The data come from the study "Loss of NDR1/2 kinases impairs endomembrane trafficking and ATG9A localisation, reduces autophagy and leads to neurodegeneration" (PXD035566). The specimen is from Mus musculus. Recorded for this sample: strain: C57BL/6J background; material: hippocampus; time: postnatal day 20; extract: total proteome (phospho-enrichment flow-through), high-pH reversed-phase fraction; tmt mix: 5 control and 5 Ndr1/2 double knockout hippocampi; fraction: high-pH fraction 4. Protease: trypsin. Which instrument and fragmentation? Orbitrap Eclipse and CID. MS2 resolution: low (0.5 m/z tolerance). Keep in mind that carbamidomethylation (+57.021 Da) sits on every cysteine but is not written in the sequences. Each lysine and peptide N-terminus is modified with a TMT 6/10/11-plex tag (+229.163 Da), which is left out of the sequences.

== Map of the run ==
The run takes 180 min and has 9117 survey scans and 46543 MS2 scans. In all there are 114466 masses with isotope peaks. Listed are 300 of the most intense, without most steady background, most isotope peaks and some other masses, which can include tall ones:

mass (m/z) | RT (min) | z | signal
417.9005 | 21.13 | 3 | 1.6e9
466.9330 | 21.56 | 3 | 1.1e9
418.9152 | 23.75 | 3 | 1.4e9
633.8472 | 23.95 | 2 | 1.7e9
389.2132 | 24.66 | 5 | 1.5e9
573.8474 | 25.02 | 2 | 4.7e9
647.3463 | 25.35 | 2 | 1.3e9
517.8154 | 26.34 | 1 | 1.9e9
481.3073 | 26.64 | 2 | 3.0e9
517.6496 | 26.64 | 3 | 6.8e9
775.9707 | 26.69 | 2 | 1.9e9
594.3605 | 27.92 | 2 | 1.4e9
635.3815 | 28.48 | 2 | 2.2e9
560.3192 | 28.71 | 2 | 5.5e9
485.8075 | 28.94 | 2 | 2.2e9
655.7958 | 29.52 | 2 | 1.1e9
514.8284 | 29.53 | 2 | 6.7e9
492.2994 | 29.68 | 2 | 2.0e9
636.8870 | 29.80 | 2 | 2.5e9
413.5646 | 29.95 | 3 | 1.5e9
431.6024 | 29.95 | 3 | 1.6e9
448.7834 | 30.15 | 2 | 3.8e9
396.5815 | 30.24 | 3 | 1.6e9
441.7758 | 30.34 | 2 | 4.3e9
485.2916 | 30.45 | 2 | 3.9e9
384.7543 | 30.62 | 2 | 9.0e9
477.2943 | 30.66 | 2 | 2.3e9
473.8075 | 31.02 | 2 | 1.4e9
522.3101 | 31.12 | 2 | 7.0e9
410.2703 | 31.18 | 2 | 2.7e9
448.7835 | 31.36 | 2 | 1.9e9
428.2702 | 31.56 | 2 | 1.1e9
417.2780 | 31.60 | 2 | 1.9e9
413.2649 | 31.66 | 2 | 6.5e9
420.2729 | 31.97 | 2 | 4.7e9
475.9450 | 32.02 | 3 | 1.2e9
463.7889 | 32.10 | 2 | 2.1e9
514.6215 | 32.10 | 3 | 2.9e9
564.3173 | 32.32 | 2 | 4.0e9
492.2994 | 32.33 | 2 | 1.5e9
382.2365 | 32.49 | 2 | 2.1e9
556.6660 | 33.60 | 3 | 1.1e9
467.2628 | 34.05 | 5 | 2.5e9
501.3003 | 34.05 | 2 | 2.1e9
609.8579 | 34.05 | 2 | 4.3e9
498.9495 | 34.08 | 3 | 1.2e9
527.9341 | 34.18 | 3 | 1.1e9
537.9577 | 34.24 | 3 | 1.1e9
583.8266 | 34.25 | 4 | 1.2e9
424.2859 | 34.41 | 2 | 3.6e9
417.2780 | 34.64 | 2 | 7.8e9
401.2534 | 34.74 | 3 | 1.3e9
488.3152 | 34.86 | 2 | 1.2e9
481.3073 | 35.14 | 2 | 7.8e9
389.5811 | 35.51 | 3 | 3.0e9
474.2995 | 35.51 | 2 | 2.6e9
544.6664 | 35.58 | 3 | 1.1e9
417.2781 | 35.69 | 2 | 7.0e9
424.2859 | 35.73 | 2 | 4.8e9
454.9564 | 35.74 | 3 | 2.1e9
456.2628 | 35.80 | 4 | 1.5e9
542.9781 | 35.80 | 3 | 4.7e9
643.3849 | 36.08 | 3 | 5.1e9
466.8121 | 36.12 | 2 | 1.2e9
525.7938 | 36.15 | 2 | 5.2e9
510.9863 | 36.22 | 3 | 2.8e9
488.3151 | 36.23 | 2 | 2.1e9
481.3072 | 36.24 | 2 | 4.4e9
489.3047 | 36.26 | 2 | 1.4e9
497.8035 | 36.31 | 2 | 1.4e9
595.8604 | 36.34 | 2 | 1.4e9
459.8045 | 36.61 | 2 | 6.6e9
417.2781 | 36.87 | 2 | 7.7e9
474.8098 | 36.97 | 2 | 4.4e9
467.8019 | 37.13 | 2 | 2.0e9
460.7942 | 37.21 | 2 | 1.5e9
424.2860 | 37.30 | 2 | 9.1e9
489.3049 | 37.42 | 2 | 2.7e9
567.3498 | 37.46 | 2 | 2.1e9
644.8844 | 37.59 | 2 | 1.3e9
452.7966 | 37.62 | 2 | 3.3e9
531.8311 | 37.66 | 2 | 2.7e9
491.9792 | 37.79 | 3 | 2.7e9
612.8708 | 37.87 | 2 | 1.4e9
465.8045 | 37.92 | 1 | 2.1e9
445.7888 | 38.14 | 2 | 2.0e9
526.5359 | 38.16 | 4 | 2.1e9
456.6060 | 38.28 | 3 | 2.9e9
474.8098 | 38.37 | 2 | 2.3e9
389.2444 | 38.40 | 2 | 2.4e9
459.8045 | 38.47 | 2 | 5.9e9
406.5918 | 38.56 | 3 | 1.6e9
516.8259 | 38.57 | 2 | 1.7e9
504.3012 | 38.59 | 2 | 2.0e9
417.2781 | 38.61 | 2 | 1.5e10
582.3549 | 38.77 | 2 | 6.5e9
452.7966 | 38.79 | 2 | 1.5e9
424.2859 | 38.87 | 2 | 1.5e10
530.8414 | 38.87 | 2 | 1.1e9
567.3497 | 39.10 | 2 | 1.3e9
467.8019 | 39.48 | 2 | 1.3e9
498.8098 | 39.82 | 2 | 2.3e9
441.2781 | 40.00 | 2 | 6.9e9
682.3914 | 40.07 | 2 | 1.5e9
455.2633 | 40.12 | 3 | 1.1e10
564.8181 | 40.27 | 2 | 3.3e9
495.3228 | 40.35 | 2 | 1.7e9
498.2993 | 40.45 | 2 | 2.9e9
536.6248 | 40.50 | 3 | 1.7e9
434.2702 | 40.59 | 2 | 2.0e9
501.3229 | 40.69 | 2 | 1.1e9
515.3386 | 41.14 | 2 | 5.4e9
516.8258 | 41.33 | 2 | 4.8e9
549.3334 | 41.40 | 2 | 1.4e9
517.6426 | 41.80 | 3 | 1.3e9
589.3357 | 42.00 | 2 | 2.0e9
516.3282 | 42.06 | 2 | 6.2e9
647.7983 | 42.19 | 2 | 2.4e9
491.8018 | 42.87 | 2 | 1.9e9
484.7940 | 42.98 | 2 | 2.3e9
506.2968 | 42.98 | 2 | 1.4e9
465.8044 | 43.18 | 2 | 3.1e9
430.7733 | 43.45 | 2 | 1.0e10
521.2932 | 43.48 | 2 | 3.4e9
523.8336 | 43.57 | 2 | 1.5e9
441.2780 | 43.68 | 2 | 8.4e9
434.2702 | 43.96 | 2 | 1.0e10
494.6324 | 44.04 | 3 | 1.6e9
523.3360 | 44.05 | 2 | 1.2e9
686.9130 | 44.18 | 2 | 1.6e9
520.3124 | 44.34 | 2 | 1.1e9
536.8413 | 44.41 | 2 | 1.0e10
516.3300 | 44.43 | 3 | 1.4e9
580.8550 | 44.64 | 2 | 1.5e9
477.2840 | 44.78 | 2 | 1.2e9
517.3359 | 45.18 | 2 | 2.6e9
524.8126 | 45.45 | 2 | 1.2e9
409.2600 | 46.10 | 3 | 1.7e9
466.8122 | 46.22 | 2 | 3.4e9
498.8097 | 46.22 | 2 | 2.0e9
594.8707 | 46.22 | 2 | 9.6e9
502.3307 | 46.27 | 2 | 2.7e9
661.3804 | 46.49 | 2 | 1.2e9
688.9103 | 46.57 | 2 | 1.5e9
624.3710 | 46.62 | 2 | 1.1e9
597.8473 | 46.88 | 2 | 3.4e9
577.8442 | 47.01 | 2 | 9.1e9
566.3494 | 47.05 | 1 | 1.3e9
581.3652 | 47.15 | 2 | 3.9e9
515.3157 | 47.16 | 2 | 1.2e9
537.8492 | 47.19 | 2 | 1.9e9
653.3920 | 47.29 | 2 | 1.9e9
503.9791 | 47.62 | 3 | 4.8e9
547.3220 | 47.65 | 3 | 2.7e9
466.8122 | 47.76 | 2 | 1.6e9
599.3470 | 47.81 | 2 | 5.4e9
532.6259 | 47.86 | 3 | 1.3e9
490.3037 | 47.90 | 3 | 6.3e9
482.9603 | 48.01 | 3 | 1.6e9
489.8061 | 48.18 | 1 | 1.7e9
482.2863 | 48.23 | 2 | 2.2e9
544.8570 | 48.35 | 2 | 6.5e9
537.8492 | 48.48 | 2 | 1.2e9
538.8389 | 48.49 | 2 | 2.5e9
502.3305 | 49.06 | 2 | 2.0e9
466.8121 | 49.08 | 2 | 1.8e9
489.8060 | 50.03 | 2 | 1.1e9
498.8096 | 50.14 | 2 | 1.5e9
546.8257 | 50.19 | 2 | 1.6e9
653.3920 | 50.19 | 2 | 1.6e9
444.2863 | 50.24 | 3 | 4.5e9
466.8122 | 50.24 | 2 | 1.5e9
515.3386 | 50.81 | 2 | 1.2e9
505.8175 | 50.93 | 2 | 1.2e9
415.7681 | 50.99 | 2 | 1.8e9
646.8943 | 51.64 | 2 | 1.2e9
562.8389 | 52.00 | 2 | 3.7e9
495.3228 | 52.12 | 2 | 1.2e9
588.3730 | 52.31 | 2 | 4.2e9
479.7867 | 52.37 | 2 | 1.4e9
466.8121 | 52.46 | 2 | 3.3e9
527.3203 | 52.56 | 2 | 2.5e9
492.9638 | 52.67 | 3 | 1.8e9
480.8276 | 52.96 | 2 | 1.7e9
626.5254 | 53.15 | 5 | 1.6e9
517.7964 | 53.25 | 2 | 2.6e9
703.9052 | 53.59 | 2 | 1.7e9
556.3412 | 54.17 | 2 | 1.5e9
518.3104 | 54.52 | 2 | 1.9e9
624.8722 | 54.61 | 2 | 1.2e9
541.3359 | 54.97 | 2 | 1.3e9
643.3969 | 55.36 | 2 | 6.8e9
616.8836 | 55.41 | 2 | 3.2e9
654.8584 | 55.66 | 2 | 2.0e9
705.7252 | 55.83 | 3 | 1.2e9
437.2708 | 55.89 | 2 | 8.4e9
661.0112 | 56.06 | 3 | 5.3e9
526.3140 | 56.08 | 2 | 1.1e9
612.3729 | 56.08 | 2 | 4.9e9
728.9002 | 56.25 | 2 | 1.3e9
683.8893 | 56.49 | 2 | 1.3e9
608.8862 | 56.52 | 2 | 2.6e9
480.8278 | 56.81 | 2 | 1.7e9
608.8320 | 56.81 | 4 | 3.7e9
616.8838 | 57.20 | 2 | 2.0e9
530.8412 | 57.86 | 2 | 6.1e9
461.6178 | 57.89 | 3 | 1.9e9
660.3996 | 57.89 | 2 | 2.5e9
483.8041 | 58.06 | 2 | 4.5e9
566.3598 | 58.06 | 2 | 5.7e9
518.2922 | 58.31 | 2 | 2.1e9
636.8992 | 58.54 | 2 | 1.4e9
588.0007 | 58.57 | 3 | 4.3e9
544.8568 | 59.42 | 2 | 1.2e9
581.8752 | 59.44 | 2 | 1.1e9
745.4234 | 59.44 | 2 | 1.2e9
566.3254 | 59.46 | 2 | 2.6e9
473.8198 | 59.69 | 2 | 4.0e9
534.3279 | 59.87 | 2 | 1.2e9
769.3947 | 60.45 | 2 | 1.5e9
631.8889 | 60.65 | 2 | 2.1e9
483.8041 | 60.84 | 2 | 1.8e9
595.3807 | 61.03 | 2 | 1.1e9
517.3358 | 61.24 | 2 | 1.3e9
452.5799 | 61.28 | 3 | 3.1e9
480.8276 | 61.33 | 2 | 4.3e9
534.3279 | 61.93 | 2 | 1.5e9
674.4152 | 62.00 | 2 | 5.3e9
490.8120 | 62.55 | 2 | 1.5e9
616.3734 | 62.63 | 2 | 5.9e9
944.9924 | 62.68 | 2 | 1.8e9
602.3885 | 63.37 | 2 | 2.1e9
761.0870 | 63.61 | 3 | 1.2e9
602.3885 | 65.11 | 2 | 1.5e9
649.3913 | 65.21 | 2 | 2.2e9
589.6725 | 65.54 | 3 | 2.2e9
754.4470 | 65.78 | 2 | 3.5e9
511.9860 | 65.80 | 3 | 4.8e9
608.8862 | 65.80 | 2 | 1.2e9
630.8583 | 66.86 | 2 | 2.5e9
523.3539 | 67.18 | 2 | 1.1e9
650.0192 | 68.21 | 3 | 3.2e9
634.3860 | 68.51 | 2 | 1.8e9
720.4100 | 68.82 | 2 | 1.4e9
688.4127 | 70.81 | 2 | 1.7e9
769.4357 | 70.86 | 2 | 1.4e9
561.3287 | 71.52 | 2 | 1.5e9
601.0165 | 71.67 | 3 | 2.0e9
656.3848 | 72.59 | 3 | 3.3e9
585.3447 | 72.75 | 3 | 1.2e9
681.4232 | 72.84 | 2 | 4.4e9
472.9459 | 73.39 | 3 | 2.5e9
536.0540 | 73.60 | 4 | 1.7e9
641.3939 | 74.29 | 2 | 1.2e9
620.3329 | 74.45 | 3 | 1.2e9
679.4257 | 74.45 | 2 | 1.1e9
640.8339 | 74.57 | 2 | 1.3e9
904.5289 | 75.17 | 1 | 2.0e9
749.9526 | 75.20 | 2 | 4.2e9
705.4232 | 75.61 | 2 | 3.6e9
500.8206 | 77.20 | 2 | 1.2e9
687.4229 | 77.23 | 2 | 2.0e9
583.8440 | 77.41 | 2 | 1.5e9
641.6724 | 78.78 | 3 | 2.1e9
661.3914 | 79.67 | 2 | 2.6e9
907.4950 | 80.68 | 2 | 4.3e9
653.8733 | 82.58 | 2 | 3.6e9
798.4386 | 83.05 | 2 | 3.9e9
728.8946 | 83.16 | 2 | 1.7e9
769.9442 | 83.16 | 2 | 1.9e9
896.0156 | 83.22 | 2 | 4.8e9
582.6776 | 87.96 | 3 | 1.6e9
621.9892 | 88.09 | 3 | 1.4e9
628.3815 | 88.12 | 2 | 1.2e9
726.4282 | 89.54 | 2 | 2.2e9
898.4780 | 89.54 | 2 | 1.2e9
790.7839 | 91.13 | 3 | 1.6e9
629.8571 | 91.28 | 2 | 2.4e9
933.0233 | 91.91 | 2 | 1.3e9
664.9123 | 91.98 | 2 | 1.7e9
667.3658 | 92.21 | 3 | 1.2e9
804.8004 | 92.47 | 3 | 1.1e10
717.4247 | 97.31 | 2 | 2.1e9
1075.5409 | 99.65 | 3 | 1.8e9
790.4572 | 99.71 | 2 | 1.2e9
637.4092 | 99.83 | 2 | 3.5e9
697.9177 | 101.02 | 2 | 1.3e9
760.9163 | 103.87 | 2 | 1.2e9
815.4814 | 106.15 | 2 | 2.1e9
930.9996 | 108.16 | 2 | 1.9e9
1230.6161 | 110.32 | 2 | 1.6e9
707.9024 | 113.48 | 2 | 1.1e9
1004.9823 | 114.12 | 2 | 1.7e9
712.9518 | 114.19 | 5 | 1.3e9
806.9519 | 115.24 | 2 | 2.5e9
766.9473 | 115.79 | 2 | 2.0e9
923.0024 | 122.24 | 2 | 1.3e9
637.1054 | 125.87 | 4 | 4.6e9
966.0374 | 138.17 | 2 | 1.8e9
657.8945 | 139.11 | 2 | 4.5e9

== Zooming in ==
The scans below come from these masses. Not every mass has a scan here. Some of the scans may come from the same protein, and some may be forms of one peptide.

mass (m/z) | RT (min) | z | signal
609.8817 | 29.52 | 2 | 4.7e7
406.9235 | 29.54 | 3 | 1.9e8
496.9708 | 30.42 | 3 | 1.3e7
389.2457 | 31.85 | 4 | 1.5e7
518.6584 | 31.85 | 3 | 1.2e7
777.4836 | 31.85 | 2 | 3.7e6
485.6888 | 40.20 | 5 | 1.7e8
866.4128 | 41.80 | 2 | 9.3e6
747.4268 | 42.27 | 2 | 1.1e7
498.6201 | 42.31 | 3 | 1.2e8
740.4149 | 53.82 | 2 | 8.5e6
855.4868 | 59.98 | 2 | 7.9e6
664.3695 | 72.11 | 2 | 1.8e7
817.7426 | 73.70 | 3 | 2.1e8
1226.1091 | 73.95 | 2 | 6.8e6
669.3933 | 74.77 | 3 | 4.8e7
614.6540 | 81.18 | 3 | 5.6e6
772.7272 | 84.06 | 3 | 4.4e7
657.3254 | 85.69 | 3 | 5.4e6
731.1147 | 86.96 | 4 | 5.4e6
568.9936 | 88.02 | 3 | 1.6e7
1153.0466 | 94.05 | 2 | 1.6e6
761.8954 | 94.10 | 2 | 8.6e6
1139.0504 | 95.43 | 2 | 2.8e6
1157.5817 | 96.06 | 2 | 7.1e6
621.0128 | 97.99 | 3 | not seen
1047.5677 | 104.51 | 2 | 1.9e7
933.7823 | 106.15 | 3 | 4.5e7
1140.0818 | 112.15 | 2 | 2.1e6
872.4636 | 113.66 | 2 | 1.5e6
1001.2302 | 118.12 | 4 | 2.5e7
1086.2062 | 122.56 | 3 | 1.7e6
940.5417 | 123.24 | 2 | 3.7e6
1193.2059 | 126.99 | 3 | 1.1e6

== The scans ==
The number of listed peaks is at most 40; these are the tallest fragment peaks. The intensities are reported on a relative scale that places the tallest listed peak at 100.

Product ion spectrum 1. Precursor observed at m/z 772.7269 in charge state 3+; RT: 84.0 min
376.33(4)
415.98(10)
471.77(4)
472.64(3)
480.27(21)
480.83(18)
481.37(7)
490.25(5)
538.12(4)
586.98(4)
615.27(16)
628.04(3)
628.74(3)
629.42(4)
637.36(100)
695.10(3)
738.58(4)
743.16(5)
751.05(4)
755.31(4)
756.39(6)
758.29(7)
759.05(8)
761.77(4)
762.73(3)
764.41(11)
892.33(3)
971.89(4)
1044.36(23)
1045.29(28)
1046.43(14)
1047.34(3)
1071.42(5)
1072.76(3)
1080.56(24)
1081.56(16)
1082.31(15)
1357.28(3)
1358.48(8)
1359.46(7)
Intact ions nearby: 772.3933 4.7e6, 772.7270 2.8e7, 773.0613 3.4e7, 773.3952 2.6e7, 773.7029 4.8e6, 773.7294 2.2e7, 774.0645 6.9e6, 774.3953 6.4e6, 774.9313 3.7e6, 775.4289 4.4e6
Fragment annotation: 637.36 y9^2+ | 1044.36 b7 | 480.27 y6^2+ | 764.41 b5-18 | 415.98 y5^2+ | 490.25 y2 | 376.33 y1 | 629.42 y3-17
Peptide call: GTFCSFDTPDEAIRNK
Probability: 99%
Also possible: nothing close

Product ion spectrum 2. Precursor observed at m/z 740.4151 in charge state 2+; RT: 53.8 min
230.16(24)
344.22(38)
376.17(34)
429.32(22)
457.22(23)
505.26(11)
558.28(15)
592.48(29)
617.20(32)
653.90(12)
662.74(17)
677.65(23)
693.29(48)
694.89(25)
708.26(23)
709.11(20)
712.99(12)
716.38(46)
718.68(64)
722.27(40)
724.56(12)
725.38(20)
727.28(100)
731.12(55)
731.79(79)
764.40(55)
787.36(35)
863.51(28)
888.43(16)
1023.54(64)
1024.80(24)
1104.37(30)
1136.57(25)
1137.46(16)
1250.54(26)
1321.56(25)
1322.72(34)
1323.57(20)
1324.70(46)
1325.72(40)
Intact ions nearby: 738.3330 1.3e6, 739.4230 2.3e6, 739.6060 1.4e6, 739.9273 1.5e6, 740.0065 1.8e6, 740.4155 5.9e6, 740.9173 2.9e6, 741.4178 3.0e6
Fragment annotation: 731.79 p-18^2+ | 1023.54 y7 | 764.40 y5 | 693.29 y4 | 716.38 b4 | 344.22 b1 | 787.36 b5 | 376.17 y1 | 617.20 b3 | 1104.37 b8 | 592.48 y3 | 863.51 y6 | 1136.57 y8 | 457.22 b2 | 429.32 a2 | 888.43 b6 | 1137.46 y8 M+1 | 505.26 y2
Peptide call: NICVATSEK
Probability: 99%
Also possible: nothing close

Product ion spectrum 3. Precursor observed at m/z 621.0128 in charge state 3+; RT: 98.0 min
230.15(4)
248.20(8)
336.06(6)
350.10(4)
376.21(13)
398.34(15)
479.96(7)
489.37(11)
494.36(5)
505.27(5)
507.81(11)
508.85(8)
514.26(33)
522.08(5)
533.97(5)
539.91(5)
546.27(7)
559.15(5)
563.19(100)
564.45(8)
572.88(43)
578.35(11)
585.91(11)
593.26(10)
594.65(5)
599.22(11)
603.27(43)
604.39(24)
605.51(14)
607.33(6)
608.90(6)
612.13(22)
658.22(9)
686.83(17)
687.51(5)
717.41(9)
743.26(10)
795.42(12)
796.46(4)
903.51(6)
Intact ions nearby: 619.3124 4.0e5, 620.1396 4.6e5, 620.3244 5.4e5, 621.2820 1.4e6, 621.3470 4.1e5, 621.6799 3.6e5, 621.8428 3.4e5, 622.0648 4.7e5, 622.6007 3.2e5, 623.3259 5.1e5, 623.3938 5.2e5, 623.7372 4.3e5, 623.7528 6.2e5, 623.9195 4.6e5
Fragment annotation: 572.88 b7^2+ | 604.39 y3 | 686.83 b9^2+ | 398.34 b4^2+ | 376.21 y1 | 795.42 b4 | 489.37 y2 | 743.26 b10^2+ | 593.26 y8-18^2+ | 717.41 y4 | 479.96 b5^2+ | 903.51 y6 | 533.97 y7^2+ | 796.46 b4 M+1
Peptide call: WIEHYGEIDIK
Probability: 99%
Also possible: nothing close

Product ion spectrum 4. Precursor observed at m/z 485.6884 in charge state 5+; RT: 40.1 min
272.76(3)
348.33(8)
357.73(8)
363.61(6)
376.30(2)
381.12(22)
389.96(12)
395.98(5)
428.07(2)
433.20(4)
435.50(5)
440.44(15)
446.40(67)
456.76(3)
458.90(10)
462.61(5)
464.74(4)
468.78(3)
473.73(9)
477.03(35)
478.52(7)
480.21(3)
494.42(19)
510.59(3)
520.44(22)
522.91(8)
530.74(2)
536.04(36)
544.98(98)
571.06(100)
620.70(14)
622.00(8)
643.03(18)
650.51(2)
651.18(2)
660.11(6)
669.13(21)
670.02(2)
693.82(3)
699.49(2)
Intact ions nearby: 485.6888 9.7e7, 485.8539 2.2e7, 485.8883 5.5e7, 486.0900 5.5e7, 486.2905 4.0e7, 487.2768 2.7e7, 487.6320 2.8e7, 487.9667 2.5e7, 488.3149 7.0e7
Fragment annotation: 571.06 y8^2+ | 544.98 b6^2+ | 446.40 y10^3+ | 520.44 y7^2+ | 381.12 y8^3+ | 669.13 y10^2+ | 494.42 b5^2+ | 643.03 b8^2+ | 620.70 y9^2+ | 458.90 b4^2+ | 433.20 y2 | 699.49 y4 | 376.30 y1
Peptide call: KAEEATPVTALRHEGK
Probability: 99%
Also possible: nothing close

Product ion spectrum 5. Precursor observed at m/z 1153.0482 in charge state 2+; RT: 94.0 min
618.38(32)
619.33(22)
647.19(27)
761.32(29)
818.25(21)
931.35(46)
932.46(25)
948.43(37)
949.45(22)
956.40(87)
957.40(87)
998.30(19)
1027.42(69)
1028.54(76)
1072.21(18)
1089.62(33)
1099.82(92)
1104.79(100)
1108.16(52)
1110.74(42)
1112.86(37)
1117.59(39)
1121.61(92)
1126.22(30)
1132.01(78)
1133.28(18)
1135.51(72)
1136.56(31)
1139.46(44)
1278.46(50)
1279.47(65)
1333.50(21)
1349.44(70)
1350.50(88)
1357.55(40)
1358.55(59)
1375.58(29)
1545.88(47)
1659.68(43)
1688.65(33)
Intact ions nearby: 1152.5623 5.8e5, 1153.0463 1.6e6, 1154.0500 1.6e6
Fragment annotation: 956.40 y8 | 1349.44 b9 | 1027.42 y9 | 1278.46 b8 | 931.35 b6 | 618.38 y5 | 761.32 b4 | 647.19 b3 | 932.46 b6 M+1 | 818.25 b5
Peptide call: CQENGLW[+31.9898]EAPQISCVPR
Probability: 35%
Also possible: nothing close

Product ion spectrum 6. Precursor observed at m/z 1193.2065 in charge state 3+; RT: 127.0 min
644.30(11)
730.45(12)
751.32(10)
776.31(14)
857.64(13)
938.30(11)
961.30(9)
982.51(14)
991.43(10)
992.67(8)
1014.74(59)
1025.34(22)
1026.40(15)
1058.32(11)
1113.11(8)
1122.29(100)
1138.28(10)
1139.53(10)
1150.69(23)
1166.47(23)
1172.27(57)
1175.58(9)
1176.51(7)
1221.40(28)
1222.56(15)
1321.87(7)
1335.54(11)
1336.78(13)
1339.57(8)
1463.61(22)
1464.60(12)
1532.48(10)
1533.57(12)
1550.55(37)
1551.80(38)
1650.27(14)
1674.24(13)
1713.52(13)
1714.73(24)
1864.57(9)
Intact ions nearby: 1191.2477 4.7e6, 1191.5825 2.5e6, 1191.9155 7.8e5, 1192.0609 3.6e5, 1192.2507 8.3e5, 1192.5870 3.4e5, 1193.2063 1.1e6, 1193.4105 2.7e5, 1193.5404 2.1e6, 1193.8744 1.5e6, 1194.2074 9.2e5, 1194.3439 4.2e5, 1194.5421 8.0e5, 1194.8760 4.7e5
Fragment annotation: 1122.29 b7 or y20^2+ | 1014.74 y18^2+ | 1550.55 b11 | 1221.40 b8 | 1463.61 b10 | 1025.34 y9 | 1026.40 y9 M+1 | 1222.56 b8 M+1 | 857.64 y15^2+ | 1713.52 y15 | 1464.60 b10 M+1 | 1533.57 b11-17 | 730.45 b4 | 1335.54 b9 | 644.30 y6 | 938.30 y8 | 1058.32 y19^2+ | 1532.48 b11-18 | 991.43 b6 | 1138.28 y10 | 751.32 y13^2+ | 1864.57 b14 | 1113.11 y20-18^2+
Peptide call: EELETCMVNQSPGCPDYSILSFM[+15.9949]GAFHGR
Probability: 90%
Also possible: nothing close

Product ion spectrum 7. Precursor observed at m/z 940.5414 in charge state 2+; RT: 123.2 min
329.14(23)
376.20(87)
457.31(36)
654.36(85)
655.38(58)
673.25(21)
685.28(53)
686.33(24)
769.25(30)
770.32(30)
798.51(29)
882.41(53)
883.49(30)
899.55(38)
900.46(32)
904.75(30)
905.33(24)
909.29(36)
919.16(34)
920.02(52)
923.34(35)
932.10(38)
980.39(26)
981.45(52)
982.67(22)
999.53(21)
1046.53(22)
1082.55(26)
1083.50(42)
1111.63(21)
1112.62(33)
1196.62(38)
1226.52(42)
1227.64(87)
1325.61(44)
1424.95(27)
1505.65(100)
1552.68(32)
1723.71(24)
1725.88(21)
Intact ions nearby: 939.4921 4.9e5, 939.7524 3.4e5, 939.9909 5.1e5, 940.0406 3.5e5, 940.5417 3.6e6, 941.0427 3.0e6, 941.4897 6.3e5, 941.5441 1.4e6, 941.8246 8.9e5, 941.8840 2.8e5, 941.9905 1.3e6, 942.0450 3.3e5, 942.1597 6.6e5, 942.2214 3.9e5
Fragment annotation: 376.20 y1 | 654.36 y3 | 882.41 y5 | 685.28 b4 | 981.45 y6 | 1226.52 b9 | 899.55 b6 | 457.31 b2 | 769.25 y4 | 883.49 y5 M+1 | 798.51 b5 | 1082.55 y7 | 980.39 b7-18 | 686.33 b4 M+1 | 329.14 b1 | 1111.63 b8
Peptide call: VQVELTVLDYDK
Probability: 99%
Also possible: nothing close

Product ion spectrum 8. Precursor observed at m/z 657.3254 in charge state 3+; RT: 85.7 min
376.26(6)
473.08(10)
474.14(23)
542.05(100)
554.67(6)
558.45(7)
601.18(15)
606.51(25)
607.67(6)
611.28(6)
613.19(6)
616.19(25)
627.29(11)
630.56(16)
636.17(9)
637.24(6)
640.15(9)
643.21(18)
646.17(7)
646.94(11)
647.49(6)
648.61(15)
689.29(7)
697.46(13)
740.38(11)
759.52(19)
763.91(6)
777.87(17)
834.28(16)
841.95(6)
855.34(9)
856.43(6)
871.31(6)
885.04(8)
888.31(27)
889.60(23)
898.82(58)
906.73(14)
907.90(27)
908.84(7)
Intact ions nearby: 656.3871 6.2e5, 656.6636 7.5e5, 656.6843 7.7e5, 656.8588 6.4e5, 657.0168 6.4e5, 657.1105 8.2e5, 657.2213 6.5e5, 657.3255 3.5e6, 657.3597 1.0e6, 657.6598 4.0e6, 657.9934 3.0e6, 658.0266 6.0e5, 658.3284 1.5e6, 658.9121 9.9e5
Fragment annotation: 542.05 y8^2+ | 898.82 b12^2+ | 888.31 b5 | 616.19 b8^2+ | 606.51 y9^2+ | 889.60 b12-18^2+ | 759.52 b4 | 834.28 b11^2+ | 630.56 b3 | 697.46 b9^2+ | 740.38 y5 | 855.34 y6 | 558.45 b7^2+ | 856.43 y6 M+1 | 763.91 y11^2+
Peptide call: LTWEEARDYCLER
Probability: 99%
Also possible: nothing close

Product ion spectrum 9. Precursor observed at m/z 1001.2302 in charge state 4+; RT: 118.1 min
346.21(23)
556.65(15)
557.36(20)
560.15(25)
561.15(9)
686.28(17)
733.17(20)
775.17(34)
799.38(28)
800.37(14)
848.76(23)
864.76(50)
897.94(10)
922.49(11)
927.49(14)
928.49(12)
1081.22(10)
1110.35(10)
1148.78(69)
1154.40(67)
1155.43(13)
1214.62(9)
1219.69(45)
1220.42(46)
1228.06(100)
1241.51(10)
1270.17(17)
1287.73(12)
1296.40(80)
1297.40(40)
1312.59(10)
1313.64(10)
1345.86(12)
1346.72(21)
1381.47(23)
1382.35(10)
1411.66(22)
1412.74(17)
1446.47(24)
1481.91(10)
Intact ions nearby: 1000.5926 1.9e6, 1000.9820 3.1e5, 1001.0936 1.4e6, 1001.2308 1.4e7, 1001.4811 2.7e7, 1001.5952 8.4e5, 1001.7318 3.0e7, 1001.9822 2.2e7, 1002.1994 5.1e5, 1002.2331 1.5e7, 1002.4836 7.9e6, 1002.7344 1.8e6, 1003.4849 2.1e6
Fragment annotation: 1296.40 y21^2+ | 1154.40 y19^2+ | 864.76 y21^3+ | 1219.69 b29^3+ | 775.17 b12^2+ | 799.38 b5 | 560.15 y5 | 1381.47 y23^2+ | 346.21 y3 | 1411.66 b11 | 557.36 a3 | 686.28 b4 | 1412.74 b11 M+1 | 800.37 b5 M+1 | 927.49 b6 | 1345.86 y22^2+ | 1241.51 b9 | 1312.59 b10 | 1313.64 b10 M+1 | 561.15 y5 M+1
Peptide call: QLNTIQNAEAVHFFCNYEESRGNYLVDVDGNR
Probability: 90%
Also possible: nothing close

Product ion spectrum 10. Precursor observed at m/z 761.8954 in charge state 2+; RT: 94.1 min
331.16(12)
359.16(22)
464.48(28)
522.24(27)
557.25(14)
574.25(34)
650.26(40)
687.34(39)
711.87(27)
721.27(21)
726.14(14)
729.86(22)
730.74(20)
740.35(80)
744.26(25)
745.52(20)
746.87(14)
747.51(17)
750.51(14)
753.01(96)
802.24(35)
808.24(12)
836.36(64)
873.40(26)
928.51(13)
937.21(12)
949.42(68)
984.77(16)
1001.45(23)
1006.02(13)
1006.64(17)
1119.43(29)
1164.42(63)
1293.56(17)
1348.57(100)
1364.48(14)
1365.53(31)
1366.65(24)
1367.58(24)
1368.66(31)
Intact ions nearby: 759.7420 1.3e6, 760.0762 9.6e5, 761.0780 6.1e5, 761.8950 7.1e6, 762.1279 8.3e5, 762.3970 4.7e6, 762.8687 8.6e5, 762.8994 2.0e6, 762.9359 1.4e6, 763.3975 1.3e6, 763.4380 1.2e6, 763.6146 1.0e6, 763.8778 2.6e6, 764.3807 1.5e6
Fragment annotation: 1348.57 b9 | 753.01 p-18^2+ | 949.42 b5 | 836.36 b4 | 1164.42 y9 | 650.26 b3 | 687.34 y6 | 574.25 y5 | 1119.43 b7 | 522.24 b2 | 873.40 y7 | 1001.45 y8 | 359.16 b1 | 557.25 y5-17 | 331.16 a1
Peptide call: EYQWIGLNDR
Probability: 99%
Also possible: nothing close

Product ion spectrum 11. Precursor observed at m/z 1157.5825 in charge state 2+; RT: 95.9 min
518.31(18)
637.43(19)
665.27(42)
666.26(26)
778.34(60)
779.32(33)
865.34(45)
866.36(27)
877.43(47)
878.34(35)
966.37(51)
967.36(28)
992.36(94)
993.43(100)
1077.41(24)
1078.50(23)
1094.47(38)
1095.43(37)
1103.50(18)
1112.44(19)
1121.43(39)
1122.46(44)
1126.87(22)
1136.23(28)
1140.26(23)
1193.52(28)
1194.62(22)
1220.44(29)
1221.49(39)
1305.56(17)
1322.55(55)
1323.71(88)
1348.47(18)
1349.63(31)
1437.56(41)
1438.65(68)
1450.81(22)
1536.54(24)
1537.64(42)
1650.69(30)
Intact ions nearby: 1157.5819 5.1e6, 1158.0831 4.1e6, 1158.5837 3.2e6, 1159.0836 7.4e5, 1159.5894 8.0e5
Fragment annotation: 992.36 b7 | 778.34 b5 | 1322.55 y11 | 966.37 y8 | 877.43 b6 | 865.34 y7 | 665.27 b4 | 1437.56 y12 | 1121.43 b8 | 1094.47 y9 | 779.32 b5 M+1 | 1220.44 b9 | 967.36 y8 M+1 | 1193.52 y10 | 866.36 y7 M+1 | 1536.54 y13 | 1077.41 y9-17 | 1194.62 y10 M+1 | 1103.50 b8-18 | 518.31 b3 | 1348.47 b10 | 1305.56 y11-17
Peptide call: GCAFLVDEVQTGGGCTGK
Probability: 99%
Also possible: nothing close

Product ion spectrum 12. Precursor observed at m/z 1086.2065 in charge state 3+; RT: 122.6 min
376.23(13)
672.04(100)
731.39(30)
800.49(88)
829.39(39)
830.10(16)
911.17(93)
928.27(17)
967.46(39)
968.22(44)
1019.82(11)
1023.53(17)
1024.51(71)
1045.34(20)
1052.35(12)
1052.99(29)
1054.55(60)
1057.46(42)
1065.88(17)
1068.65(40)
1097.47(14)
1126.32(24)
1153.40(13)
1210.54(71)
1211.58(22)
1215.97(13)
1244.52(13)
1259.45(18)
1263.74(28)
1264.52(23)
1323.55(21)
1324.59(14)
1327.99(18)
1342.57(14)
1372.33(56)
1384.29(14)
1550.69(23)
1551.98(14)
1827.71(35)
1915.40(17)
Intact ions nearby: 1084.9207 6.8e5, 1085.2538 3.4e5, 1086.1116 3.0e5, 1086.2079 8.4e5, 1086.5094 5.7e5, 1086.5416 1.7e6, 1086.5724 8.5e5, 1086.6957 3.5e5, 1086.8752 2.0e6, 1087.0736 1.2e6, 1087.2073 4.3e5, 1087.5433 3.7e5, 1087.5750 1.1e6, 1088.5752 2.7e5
Fragment annotation: 672.04 b10^2+ | 911.17 b13^2+ | 800.49 y11^2+ | 1210.54 y8 | 967.46 b14^2+ | 829.39 b12^2+ | 731.39 y4 | 1052.99 b16^2+ | 1263.74 b19^2+ | 1126.32 b17^2+ | 1211.58 y8 M+1 | 1323.55 y9 | 1327.99 b20^2+ | 1384.29 b21^2+ | 1342.57 b10 | 376.23 y1 | 1153.40 y7
Peptide call: ATNPSNRQEDWEYIIGFCDQINK
Probability: 99%
Also possible: nothing close

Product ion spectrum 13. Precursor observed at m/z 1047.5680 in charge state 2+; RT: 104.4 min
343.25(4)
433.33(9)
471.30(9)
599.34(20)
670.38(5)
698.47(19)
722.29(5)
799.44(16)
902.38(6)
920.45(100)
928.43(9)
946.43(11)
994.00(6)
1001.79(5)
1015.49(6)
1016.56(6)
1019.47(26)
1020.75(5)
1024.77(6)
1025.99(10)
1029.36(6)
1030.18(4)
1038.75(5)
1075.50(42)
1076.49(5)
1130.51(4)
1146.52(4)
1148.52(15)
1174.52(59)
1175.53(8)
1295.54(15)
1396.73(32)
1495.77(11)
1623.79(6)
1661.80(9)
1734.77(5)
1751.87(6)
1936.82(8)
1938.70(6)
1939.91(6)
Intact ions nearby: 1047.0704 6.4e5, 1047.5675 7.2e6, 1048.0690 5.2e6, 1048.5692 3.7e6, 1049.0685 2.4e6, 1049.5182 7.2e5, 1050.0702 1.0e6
Fragment annotation: 920.45 y6 | 1174.52 b8 | 1075.50 b7 | 1396.73 y10 | 1019.47 y7 | 599.34 b3 | 698.47 b4 | 799.44 b5 | 1148.52 y8 | 1295.54 y9 | 1495.77 y11 | 946.43 b6 | 471.30 b2 | 433.33 y2 | 1661.80 b12 | 928.43 b6-18 | 1175.53 b8 M+1 | 1623.79 y12 | 1751.87 y13 | 902.38 y6-18 | 670.38 a4 | 1076.49 b7 M+1 | 722.29 y4 | 1038.75 p-18^2+ | 1734.77 y13-17 | 343.25 b1 | 1130.51 y8-18
Peptide call: LQQVTFEVPTCEGK
Probability: 99%
Also possible: nothing close

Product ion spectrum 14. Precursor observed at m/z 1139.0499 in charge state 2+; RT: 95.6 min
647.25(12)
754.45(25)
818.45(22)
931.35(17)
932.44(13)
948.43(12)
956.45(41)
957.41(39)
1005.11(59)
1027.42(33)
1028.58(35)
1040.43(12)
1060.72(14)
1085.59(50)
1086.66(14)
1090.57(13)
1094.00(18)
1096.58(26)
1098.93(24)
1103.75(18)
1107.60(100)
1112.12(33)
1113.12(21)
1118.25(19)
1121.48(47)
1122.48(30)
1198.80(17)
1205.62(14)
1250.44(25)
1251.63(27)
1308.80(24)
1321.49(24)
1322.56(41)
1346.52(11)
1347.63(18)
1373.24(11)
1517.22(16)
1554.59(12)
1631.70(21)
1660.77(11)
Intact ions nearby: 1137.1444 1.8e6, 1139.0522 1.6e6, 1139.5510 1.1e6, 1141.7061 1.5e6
Fragment annotation: 1121.48 b7 | 956.45 y8 | 1027.42 y9 | 1122.48 b7 M+1 | 1250.44 b8 | 1321.49 b9 | 818.45 b5 | 1631.70 a12 | 931.35 b6 | 647.25 b3 | 1346.52 y11
Peptide call: CQENGLW[+3.9949]EAPQISCVPR
Probability: 40%
Also possible: nothing close

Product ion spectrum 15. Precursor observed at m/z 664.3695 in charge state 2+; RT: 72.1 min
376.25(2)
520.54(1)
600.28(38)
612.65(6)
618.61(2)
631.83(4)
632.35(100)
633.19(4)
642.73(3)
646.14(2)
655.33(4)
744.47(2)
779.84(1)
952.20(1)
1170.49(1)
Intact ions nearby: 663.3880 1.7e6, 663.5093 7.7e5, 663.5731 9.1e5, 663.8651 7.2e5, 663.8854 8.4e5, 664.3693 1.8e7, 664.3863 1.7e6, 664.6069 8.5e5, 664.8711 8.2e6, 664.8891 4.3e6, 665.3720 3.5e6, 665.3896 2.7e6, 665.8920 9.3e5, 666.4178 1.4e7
Fragment annotation: 600.28 y3-18 | 655.33 p-18^2+ | 618.61 y3 | 376.25 y1
Peptide call: M[+15.9949]GFEIEK
Probability: 90%
Also possible: nothing close

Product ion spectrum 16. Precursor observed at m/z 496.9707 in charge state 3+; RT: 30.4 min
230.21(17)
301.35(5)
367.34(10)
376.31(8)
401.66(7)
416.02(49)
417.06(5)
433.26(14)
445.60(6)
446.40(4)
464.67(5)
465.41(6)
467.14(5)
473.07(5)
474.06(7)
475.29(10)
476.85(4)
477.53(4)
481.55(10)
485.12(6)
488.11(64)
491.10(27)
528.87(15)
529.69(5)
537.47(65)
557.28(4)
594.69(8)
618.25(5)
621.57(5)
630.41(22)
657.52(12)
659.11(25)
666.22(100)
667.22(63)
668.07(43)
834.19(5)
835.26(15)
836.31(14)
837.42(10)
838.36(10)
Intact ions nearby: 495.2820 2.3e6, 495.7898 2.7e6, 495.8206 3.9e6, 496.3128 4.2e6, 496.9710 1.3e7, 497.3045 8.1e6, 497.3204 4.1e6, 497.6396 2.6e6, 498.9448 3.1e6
Fragment annotation: 416.02 y3^2+ | 491.10 p-18^3+ | 659.11 b4 | 230.21 b2^2+ | 367.34 y2^2+ | 376.31 y1 | 557.28 b6^2+
Peptide call: DNAEPKK
Probability: 40%
Also possible: nothing close

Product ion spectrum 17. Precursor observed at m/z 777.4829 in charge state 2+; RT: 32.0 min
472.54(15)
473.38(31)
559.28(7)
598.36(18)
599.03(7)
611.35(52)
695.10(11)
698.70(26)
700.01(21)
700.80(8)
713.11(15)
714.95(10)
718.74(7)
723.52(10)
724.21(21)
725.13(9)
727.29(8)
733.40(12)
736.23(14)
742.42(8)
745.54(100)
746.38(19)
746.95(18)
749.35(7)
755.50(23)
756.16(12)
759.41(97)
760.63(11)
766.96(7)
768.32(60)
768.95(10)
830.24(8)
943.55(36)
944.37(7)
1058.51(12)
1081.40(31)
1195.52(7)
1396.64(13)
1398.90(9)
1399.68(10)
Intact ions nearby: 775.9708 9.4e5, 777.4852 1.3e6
Fragment annotation: 768.32 p-18^2+ | 611.35 b3 | 943.55 y4 | 1081.40 b5 | 473.38 y2 | 724.21 b4 | 598.36 y6^2+ | 472.54 y4^2+ | 1058.51 y5 | 725.13 b4 M+1 | 830.24 y3 | 944.37 y4 M+1 | 1195.52 y6
Peptide call: EHDLKPK
Probability: 99%
Also possible: nothing close

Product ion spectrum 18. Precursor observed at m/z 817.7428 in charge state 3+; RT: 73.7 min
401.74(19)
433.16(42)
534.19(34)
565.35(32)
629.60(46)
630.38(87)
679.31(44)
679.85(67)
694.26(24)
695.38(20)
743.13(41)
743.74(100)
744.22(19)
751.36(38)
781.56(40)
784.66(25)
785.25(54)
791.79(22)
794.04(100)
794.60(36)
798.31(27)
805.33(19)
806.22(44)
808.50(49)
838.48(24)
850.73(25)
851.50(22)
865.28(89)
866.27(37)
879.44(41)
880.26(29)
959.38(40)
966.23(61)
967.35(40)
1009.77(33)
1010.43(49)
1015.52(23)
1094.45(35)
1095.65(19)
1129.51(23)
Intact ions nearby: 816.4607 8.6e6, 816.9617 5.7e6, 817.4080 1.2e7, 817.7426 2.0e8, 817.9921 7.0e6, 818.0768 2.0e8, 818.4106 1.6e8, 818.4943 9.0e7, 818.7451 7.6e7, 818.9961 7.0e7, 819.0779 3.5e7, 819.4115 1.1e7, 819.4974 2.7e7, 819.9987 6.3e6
Compared with scan 11, this peptide measures about 137.06 Da heavier. Recurring here: that scan's y7, y8 and y9. Moved by the same mass: that scan's b7 to 1129.51 (b8 here).
Fragment annotation: 794.04 b12^2+ | 743.74 b11^2+ | 865.28 y7 | 966.23 y8 | 1010.43 b17^2+ | 629.60 b9^2+ | 679.31 b10^2+ | 433.16 y2 | 879.44 b15^2+ | 959.38 b16^2+ | 967.35 y8 M+1 | 751.36 y5 | 866.27 y7 M+1 | 1094.45 y9 | 534.19 y3 | 565.35 b8^2+ | 850.73 b14^2+ | 694.26 y4 | 1129.51 b8 | 401.74 b5^2+
Peptide call: HGCAFLVDEVQTGGGCTGK
Probability: 99%
Also possible: nothing close

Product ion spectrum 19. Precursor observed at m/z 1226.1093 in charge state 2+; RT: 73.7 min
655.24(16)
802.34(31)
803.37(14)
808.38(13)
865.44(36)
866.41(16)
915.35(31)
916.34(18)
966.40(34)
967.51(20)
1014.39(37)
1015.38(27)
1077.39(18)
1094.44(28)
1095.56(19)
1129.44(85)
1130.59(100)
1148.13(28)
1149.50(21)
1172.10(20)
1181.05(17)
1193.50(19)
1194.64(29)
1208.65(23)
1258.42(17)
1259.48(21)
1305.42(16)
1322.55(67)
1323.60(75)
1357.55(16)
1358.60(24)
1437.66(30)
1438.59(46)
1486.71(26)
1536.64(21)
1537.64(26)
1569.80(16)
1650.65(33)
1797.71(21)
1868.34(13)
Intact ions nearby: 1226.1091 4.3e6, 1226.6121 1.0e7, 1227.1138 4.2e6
Same neutral mass as scan 18, at another charge and at about the same time. The peaks in common include scan 18's b8, y7, y8 and y9.
Fragment annotation: 1129.44 b8 | 1322.55 y11 | 1014.39 b7 or y17^2+ | 865.44 y7 | 966.40 y8 | 802.34 b5 | 915.35 b6 | 1437.66 y12 | 1094.44 y9 | 1536.64 y13 | 967.51 y8 M+1 | 1193.50 y10 | 1095.56 y9 M+1 | 1077.39 y9-17 | 916.34 b6 M+1 | 1258.42 b9 | 655.24 b4 | 1357.55 b10 | 866.41 y7 M+1 | 803.37 b5 M+1 | 808.38 y6
Peptide call: HGCAFLVDEVQTGGGCTGK
Probability: 99%
Also possible: nothing close

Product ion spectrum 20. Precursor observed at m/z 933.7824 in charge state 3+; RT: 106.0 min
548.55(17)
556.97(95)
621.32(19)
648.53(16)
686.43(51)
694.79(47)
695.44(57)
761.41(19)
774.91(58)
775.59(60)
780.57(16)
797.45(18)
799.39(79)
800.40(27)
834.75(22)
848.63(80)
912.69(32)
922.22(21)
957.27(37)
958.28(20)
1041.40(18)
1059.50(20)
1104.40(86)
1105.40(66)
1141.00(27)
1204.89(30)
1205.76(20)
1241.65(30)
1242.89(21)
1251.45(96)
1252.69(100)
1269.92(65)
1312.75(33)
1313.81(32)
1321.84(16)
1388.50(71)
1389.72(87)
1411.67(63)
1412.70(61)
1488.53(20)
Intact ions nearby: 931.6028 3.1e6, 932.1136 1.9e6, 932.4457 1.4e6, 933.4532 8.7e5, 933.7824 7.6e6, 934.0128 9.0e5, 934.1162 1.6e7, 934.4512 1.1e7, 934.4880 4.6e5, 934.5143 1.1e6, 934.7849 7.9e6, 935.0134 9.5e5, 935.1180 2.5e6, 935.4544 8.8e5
Against scan 9, the neutral mass is about 1202.57 Da lighter. Shared peaks include that scan's b4, b5, b9, b10, b11 and b12^2+. Shifted by that mass, divided by the ion's charge: that scan's y21^2+ to 694.79 (y10^2+ here).
Fragment annotation: 1251.45 y9 | 1104.40 y8 | 848.63 b13^2+ | 799.39 b5 | 1388.50 y10 | 1105.40 y8 M+1 | 1269.92 b19^2+ | 1411.67 b11 | 1412.70 b11 M+1 | 774.91 b12^2+ | 686.43 b4 | 694.79 y10^2+ | 957.27 y7 | 1312.75 b10 | 1313.81 b10 M+1 | 1204.89 b18^2+ | 1241.65 b9 | 1141.00 b17^2+ | 800.40 b5 M+1 | 922.22 b14^2+ | 1059.50 b16^2+ | 958.28 y7 M+1 | 621.32 b9^2+ | 1041.40 b7 | 797.45 y6
Peptide call: QLNTIQNAEAVHFFCNYEESR
Probability: 99%
Also possible: nothing close

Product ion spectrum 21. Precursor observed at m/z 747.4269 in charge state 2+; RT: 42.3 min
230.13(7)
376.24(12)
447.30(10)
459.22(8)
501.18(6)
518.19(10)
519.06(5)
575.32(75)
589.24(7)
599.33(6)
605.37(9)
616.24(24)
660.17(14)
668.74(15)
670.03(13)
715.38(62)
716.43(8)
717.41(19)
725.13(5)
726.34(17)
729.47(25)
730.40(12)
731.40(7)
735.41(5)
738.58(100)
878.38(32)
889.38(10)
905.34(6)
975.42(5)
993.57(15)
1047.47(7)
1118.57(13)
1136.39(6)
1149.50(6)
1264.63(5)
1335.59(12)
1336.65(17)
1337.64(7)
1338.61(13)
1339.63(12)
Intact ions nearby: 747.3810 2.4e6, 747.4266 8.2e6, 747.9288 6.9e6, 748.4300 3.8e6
Fragment annotation: 738.58 p-18^2+ | 575.32 y9^2+ | 878.38 y7 | 616.24 b3 | 993.57 y8 | 660.17 y5 | 1118.57 b9 | 376.24 y1 | 518.19 y3 | 447.30 y2 | 589.24 y4 | 1047.47 b8 | 1149.50 y9 | 599.33 b3-17 | 905.34 b6 | 975.42 y8-18 | 735.41 a4
Peptide call: DRDFAAAAAK
Probability: 99%
Also possible: nothing close

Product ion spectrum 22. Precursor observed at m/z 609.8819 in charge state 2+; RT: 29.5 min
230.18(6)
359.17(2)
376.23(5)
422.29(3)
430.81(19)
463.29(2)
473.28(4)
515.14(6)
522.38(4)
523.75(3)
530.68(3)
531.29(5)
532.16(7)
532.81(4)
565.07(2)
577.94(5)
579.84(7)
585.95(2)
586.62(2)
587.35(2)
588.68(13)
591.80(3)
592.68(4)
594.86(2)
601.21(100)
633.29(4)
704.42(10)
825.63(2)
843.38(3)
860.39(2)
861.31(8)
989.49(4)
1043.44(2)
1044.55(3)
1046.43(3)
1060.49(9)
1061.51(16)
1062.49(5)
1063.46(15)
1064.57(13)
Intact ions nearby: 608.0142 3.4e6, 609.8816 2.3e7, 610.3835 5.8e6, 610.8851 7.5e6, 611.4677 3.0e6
Fragment annotation: 601.21 p-18^2+ | 430.81 y6^2+ | 704.42 y5 | 515.14 b2 | 376.23 y1 | 633.29 y4 | 463.29 y2 | 860.39 y6
Peptide call: ERAGLSK
Probability: 95%
Also possible: nothing close

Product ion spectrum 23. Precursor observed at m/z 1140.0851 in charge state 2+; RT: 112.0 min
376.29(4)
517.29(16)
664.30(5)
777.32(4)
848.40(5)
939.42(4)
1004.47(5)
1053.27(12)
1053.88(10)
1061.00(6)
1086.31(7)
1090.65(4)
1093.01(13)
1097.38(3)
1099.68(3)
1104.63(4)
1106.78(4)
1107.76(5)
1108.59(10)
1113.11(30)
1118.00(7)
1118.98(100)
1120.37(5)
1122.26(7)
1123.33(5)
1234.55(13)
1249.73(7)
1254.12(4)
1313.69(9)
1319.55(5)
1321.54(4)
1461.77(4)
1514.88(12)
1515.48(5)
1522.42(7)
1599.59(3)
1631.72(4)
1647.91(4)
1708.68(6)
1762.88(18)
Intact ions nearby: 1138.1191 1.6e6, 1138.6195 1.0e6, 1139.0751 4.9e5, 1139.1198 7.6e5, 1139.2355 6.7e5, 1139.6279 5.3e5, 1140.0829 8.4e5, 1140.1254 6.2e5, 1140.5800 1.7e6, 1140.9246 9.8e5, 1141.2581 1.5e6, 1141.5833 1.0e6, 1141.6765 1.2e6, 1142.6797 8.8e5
Fragment annotation: 1762.88 b15 | 517.29 y5 | 1522.42 y14 | 1319.55 b11 | 1461.77 b13 | 1647.91 b14
Peptide call: GAQIASTGQLYAAWN[+0.9840]GGLDR
Probability: 80%
Also possible: nothing close

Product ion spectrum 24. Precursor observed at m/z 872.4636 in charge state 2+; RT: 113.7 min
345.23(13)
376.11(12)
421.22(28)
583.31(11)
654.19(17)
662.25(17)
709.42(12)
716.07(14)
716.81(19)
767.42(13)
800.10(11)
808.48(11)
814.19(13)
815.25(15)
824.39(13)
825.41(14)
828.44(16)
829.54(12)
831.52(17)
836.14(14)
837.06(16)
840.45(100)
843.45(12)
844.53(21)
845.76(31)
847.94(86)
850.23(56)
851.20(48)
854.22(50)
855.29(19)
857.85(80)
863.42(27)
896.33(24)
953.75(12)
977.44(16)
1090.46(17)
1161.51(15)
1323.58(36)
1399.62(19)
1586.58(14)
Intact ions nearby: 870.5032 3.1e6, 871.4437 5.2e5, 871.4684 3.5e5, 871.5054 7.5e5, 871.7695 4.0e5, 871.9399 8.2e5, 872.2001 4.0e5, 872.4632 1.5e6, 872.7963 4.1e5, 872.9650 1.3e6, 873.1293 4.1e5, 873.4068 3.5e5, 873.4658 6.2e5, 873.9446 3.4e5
Fragment annotation: 1323.58 b10 | 421.22 y3 | 863.42 p-18^2+ | 896.33 b6 | 1399.62 y12 | 662.25 b10^2+ | 1090.46 y9 | 654.19 b4 | 977.44 y8 | 1161.51 y10 | 345.23 b1 | 767.42 b5 | 583.31 b3
Peptide call: DTHALEQALDFVR
Probability: 99%
Also possible: nothing close

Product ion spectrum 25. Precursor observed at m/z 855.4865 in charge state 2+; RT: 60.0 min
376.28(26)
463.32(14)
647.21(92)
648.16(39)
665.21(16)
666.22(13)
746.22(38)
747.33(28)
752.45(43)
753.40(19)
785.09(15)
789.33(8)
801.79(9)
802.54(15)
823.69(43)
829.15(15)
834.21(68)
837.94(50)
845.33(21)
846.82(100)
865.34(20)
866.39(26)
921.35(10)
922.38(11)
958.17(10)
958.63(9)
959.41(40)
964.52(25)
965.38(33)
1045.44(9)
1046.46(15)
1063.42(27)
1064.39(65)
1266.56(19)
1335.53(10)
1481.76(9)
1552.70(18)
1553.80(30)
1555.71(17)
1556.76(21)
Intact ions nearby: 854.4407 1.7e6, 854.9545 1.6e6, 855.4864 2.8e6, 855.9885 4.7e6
Fragment annotation: 647.21 b4 | 752.45 y5 | 648.16 b4 M+1 | 746.22 b5 | 1063.42 y8 | 376.28 y1 | 964.52 y7 | 845.33 b6 | 865.34 y6 | 753.40 y5 M+1 | 665.21 y4 | 1046.46 y8-17 | 463.32 y2 | 1045.44 b8 | 958.63 b7
Peptide call: SQSDVVLSTTSK
Probability: 99%
Also possible: nothing close

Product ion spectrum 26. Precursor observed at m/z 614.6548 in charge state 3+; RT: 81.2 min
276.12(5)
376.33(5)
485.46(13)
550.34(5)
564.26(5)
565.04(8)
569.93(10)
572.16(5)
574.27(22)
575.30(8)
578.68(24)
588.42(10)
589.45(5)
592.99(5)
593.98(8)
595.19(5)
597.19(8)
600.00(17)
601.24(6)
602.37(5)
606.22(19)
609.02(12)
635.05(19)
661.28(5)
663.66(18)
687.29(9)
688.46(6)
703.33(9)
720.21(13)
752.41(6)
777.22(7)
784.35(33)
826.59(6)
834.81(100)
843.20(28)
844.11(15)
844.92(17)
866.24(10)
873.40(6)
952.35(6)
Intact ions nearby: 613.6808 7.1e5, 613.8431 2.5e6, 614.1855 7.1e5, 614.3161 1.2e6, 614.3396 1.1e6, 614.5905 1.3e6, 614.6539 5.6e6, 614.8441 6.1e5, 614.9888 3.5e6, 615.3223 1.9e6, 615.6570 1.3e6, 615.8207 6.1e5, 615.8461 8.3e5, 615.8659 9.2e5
Relative to scan 10, the neutral mass is about 319.17 Da heavier. The peaks in common include scan 10's y5, y6 and y7.
Fragment annotation: 834.81 b11^2+ | 578.68 b6^2+ | 574.27 y5 | 635.05 b7^2+ | 663.66 b8^2+ | 720.21 b9^2+ | 485.46 b5^2+ | 609.02 p-18^3+ | 687.29 y6 | 575.30 y5 M+1 | 777.22 b10^2+ | 873.40 y7 | 661.28 b3-17
Peptide call: YREYQWIGLNDR
Probability: 99%
Also possible: nothing close

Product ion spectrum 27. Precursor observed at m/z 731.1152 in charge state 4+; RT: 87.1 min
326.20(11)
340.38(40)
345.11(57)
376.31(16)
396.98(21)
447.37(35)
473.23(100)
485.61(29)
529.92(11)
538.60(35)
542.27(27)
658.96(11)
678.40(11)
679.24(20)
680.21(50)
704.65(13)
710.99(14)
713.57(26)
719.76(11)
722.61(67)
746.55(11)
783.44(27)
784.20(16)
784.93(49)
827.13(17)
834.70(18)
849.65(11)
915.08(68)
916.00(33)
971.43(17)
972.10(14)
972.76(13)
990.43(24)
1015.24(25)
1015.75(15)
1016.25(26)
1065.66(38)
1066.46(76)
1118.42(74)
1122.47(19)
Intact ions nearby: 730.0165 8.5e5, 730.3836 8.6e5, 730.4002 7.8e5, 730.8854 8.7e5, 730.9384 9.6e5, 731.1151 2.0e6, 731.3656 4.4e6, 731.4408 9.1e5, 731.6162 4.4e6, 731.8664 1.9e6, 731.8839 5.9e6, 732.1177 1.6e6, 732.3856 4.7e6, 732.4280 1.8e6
Fragment annotation: 915.08 y14^2+ | 340.38 b5^2+ | 1065.66 y17^2+ | 447.37 b7^2+ | 542.27 b4 | 1015.24 y16^2+ | 396.98 b6^2+ | 679.24 b5 | 1122.47 y18^2+ | 834.70 y13^2+ | 971.43 y15^2+ | 710.99 y17^3+
Peptide call: ALGAHLTSICTPEEQDFVNDRYR
Probability: 90%
Also possible: nothing close

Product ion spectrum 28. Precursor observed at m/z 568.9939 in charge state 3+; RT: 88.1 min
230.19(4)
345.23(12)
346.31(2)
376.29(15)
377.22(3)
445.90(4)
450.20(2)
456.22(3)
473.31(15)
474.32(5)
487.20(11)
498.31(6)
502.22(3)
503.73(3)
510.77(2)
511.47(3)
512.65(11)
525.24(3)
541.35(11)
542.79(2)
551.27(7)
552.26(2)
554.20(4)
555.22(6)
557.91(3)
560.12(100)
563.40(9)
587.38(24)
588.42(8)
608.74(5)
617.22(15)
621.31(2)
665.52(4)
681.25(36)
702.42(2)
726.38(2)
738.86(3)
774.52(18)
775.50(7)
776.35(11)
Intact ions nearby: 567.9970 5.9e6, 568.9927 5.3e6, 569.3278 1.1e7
Fragment annotation: 560.12 b7^2+ | 681.25 y9^2+ | 587.38 y3 | 376.29 y1 | 473.31 y2 | 617.22 b8^2+ | 345.23 b1 | 563.40 p-18^3+ | 588.42 y3 M+1 | 474.32 y2 M+1 | 665.52 b9^2+ | 445.90 b5^2+ | 377.22 y1 M+1 | 726.38 b4-17 | 702.42 y4
Peptide call: DIREFIDNPK
Probability: 99%
Also possible: nothing close

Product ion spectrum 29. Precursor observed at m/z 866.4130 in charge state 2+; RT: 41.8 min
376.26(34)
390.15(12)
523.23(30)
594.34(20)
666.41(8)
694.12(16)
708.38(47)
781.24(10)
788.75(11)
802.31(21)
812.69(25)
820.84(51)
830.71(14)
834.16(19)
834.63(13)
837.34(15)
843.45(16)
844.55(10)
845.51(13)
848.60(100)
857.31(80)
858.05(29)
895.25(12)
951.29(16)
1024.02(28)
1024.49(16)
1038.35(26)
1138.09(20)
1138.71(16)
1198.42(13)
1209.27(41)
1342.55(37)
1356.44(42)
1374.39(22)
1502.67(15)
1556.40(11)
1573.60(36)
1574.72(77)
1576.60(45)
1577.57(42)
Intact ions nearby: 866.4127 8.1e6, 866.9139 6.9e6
Fragment annotation: 857.31 p-18^2+ | 708.38 y4 | 1356.44 b10 | 1209.27 b9 | 1342.55 y10 | 376.26 y1 | 523.23 y2 | 1038.35 y7 | 594.34 y3 | 951.29 y6 | 1024.49 b7 | 694.12 b4 | 837.34 y5 | 1198.42 y8 | 895.25 b6 | 390.15 b1 | 781.24 b5 | 666.41 a4
Peptide call: CGSCSNENAFK
Probability: 99%
Also possible: nothing close

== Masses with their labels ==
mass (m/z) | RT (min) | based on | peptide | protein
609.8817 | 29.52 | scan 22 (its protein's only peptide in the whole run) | ERAGLSK | Tomm20 (rests on one peptide)
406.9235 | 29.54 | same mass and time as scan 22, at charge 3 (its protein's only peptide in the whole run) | ERAGLSK | Tomm20 (rests on one peptide)
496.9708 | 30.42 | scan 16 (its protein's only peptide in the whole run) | DNAEPKK (only a guess) | Ubr3, if the peptide is right (rests on one peptide)
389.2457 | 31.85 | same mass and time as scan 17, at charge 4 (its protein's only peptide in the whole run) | EHDLKPK | Mrpl52 (rests on one peptide)
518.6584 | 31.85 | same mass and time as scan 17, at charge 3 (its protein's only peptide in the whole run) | EHDLKPK | Mrpl52 (rests on one peptide)
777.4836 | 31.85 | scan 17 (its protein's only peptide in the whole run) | EHDLKPK | Mrpl52 (rests on one peptide)
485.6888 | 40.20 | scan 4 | KAEEATPVTALRHEGK | Epb41l3
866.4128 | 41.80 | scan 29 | CGSCSNENAFK | Abat
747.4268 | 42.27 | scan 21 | DRDFAAAAAK | Epb41l3
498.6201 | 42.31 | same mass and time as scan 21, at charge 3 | DRDFAAAAAK | Epb41l3
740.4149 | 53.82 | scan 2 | NICVATSEK | Grm2
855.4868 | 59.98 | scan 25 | SQSDVVLSTTSK | Aftph
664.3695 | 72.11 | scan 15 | M[+15.9949]GFEIEK | Atxn10
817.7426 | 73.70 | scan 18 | HGCAFLVDEVQTGGGCTGK | Abat
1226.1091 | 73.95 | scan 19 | HGCAFLVDEVQTGGGCTGK | Abat
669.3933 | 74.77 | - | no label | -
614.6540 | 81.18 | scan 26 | YREYQWIGLNDR | Bcan
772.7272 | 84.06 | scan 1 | GTFCSFDTPDEAIRNK | Abat
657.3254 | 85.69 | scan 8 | LTWEEARDYCLER | Bcan
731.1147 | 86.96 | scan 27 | ALGAHLTSICTPEEQDFVNDRYR | Bcan
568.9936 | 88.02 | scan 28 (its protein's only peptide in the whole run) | DIREFIDNPK | Bcs1l (rests on one peptide)
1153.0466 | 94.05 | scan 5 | CQENGLW[+31.9898]EAPQISCVPR (only a guess) | Bcan, if the peptide is right
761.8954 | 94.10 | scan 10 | EYQWIGLNDR | Bcan
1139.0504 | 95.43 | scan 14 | CQENGLW[+3.9949]EAPQISCVPR (only a guess) | Bcan, if the peptide is right
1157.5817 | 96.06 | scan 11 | GCAFLVDEVQTGGGCTGK | Abat
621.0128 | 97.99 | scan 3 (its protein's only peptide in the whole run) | WIEHYGEIDIK | Osbpl3 (rests on one peptide)
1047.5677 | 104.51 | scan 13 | LQQVTFEVPTCEGK | Synpr
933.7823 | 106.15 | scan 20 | QLNTIQNAEAVHFFCNYEESR | Abat
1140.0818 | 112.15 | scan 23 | GAQIASTGQLYAAWN[+0.9840]GGLDR (uncertain) | Bcan, if the peptide is right
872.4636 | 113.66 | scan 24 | DTHALEQALDFVR | Grm2
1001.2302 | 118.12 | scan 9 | QLNTIQNAEAVHFFCNYEESRGNYLVDVDGNR | Abat
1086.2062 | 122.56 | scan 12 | ATNPSNRQEDWEYIIGFCDQINK | Gga3
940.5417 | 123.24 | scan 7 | VQVELTVLDYDK | Syt5
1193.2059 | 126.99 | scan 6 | EELETCMVNQSPGCPDYSILSFM[+15.9949]GAFHGR | Abat

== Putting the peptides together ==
- Scans 1, 6, 9, 11, 18, 19, 20 and 29: 7 peptides of 4-aminobutyrate aminotransferase, mitochondrial (Abat, P61922). These scans cover residues 61-92, 163-173, 192-220, 319-337 and 437-452 of its 500 residues.
- Scans 2 and 24: 2 peptides of Metabotropic glutamate receptor 2 (Grm2, Q14BI2). These scans cover residues 95-107 and 232-240 of its 872 residues.
- Scans 4 and 21: 2 peptides of Band 4.1-like protein 3 (Epb41l3, Q9WV92). These scans cover residues 74-83 and 513-528 of its 929 residues.
- Scans 8, 10, 26 and 27: 4 peptides of Brevican core protein (Bcan, Q61361). These scans cover residues 267-279 and 694-726 of its 883 residues. Scans 5, 14 and 23 may belong here too.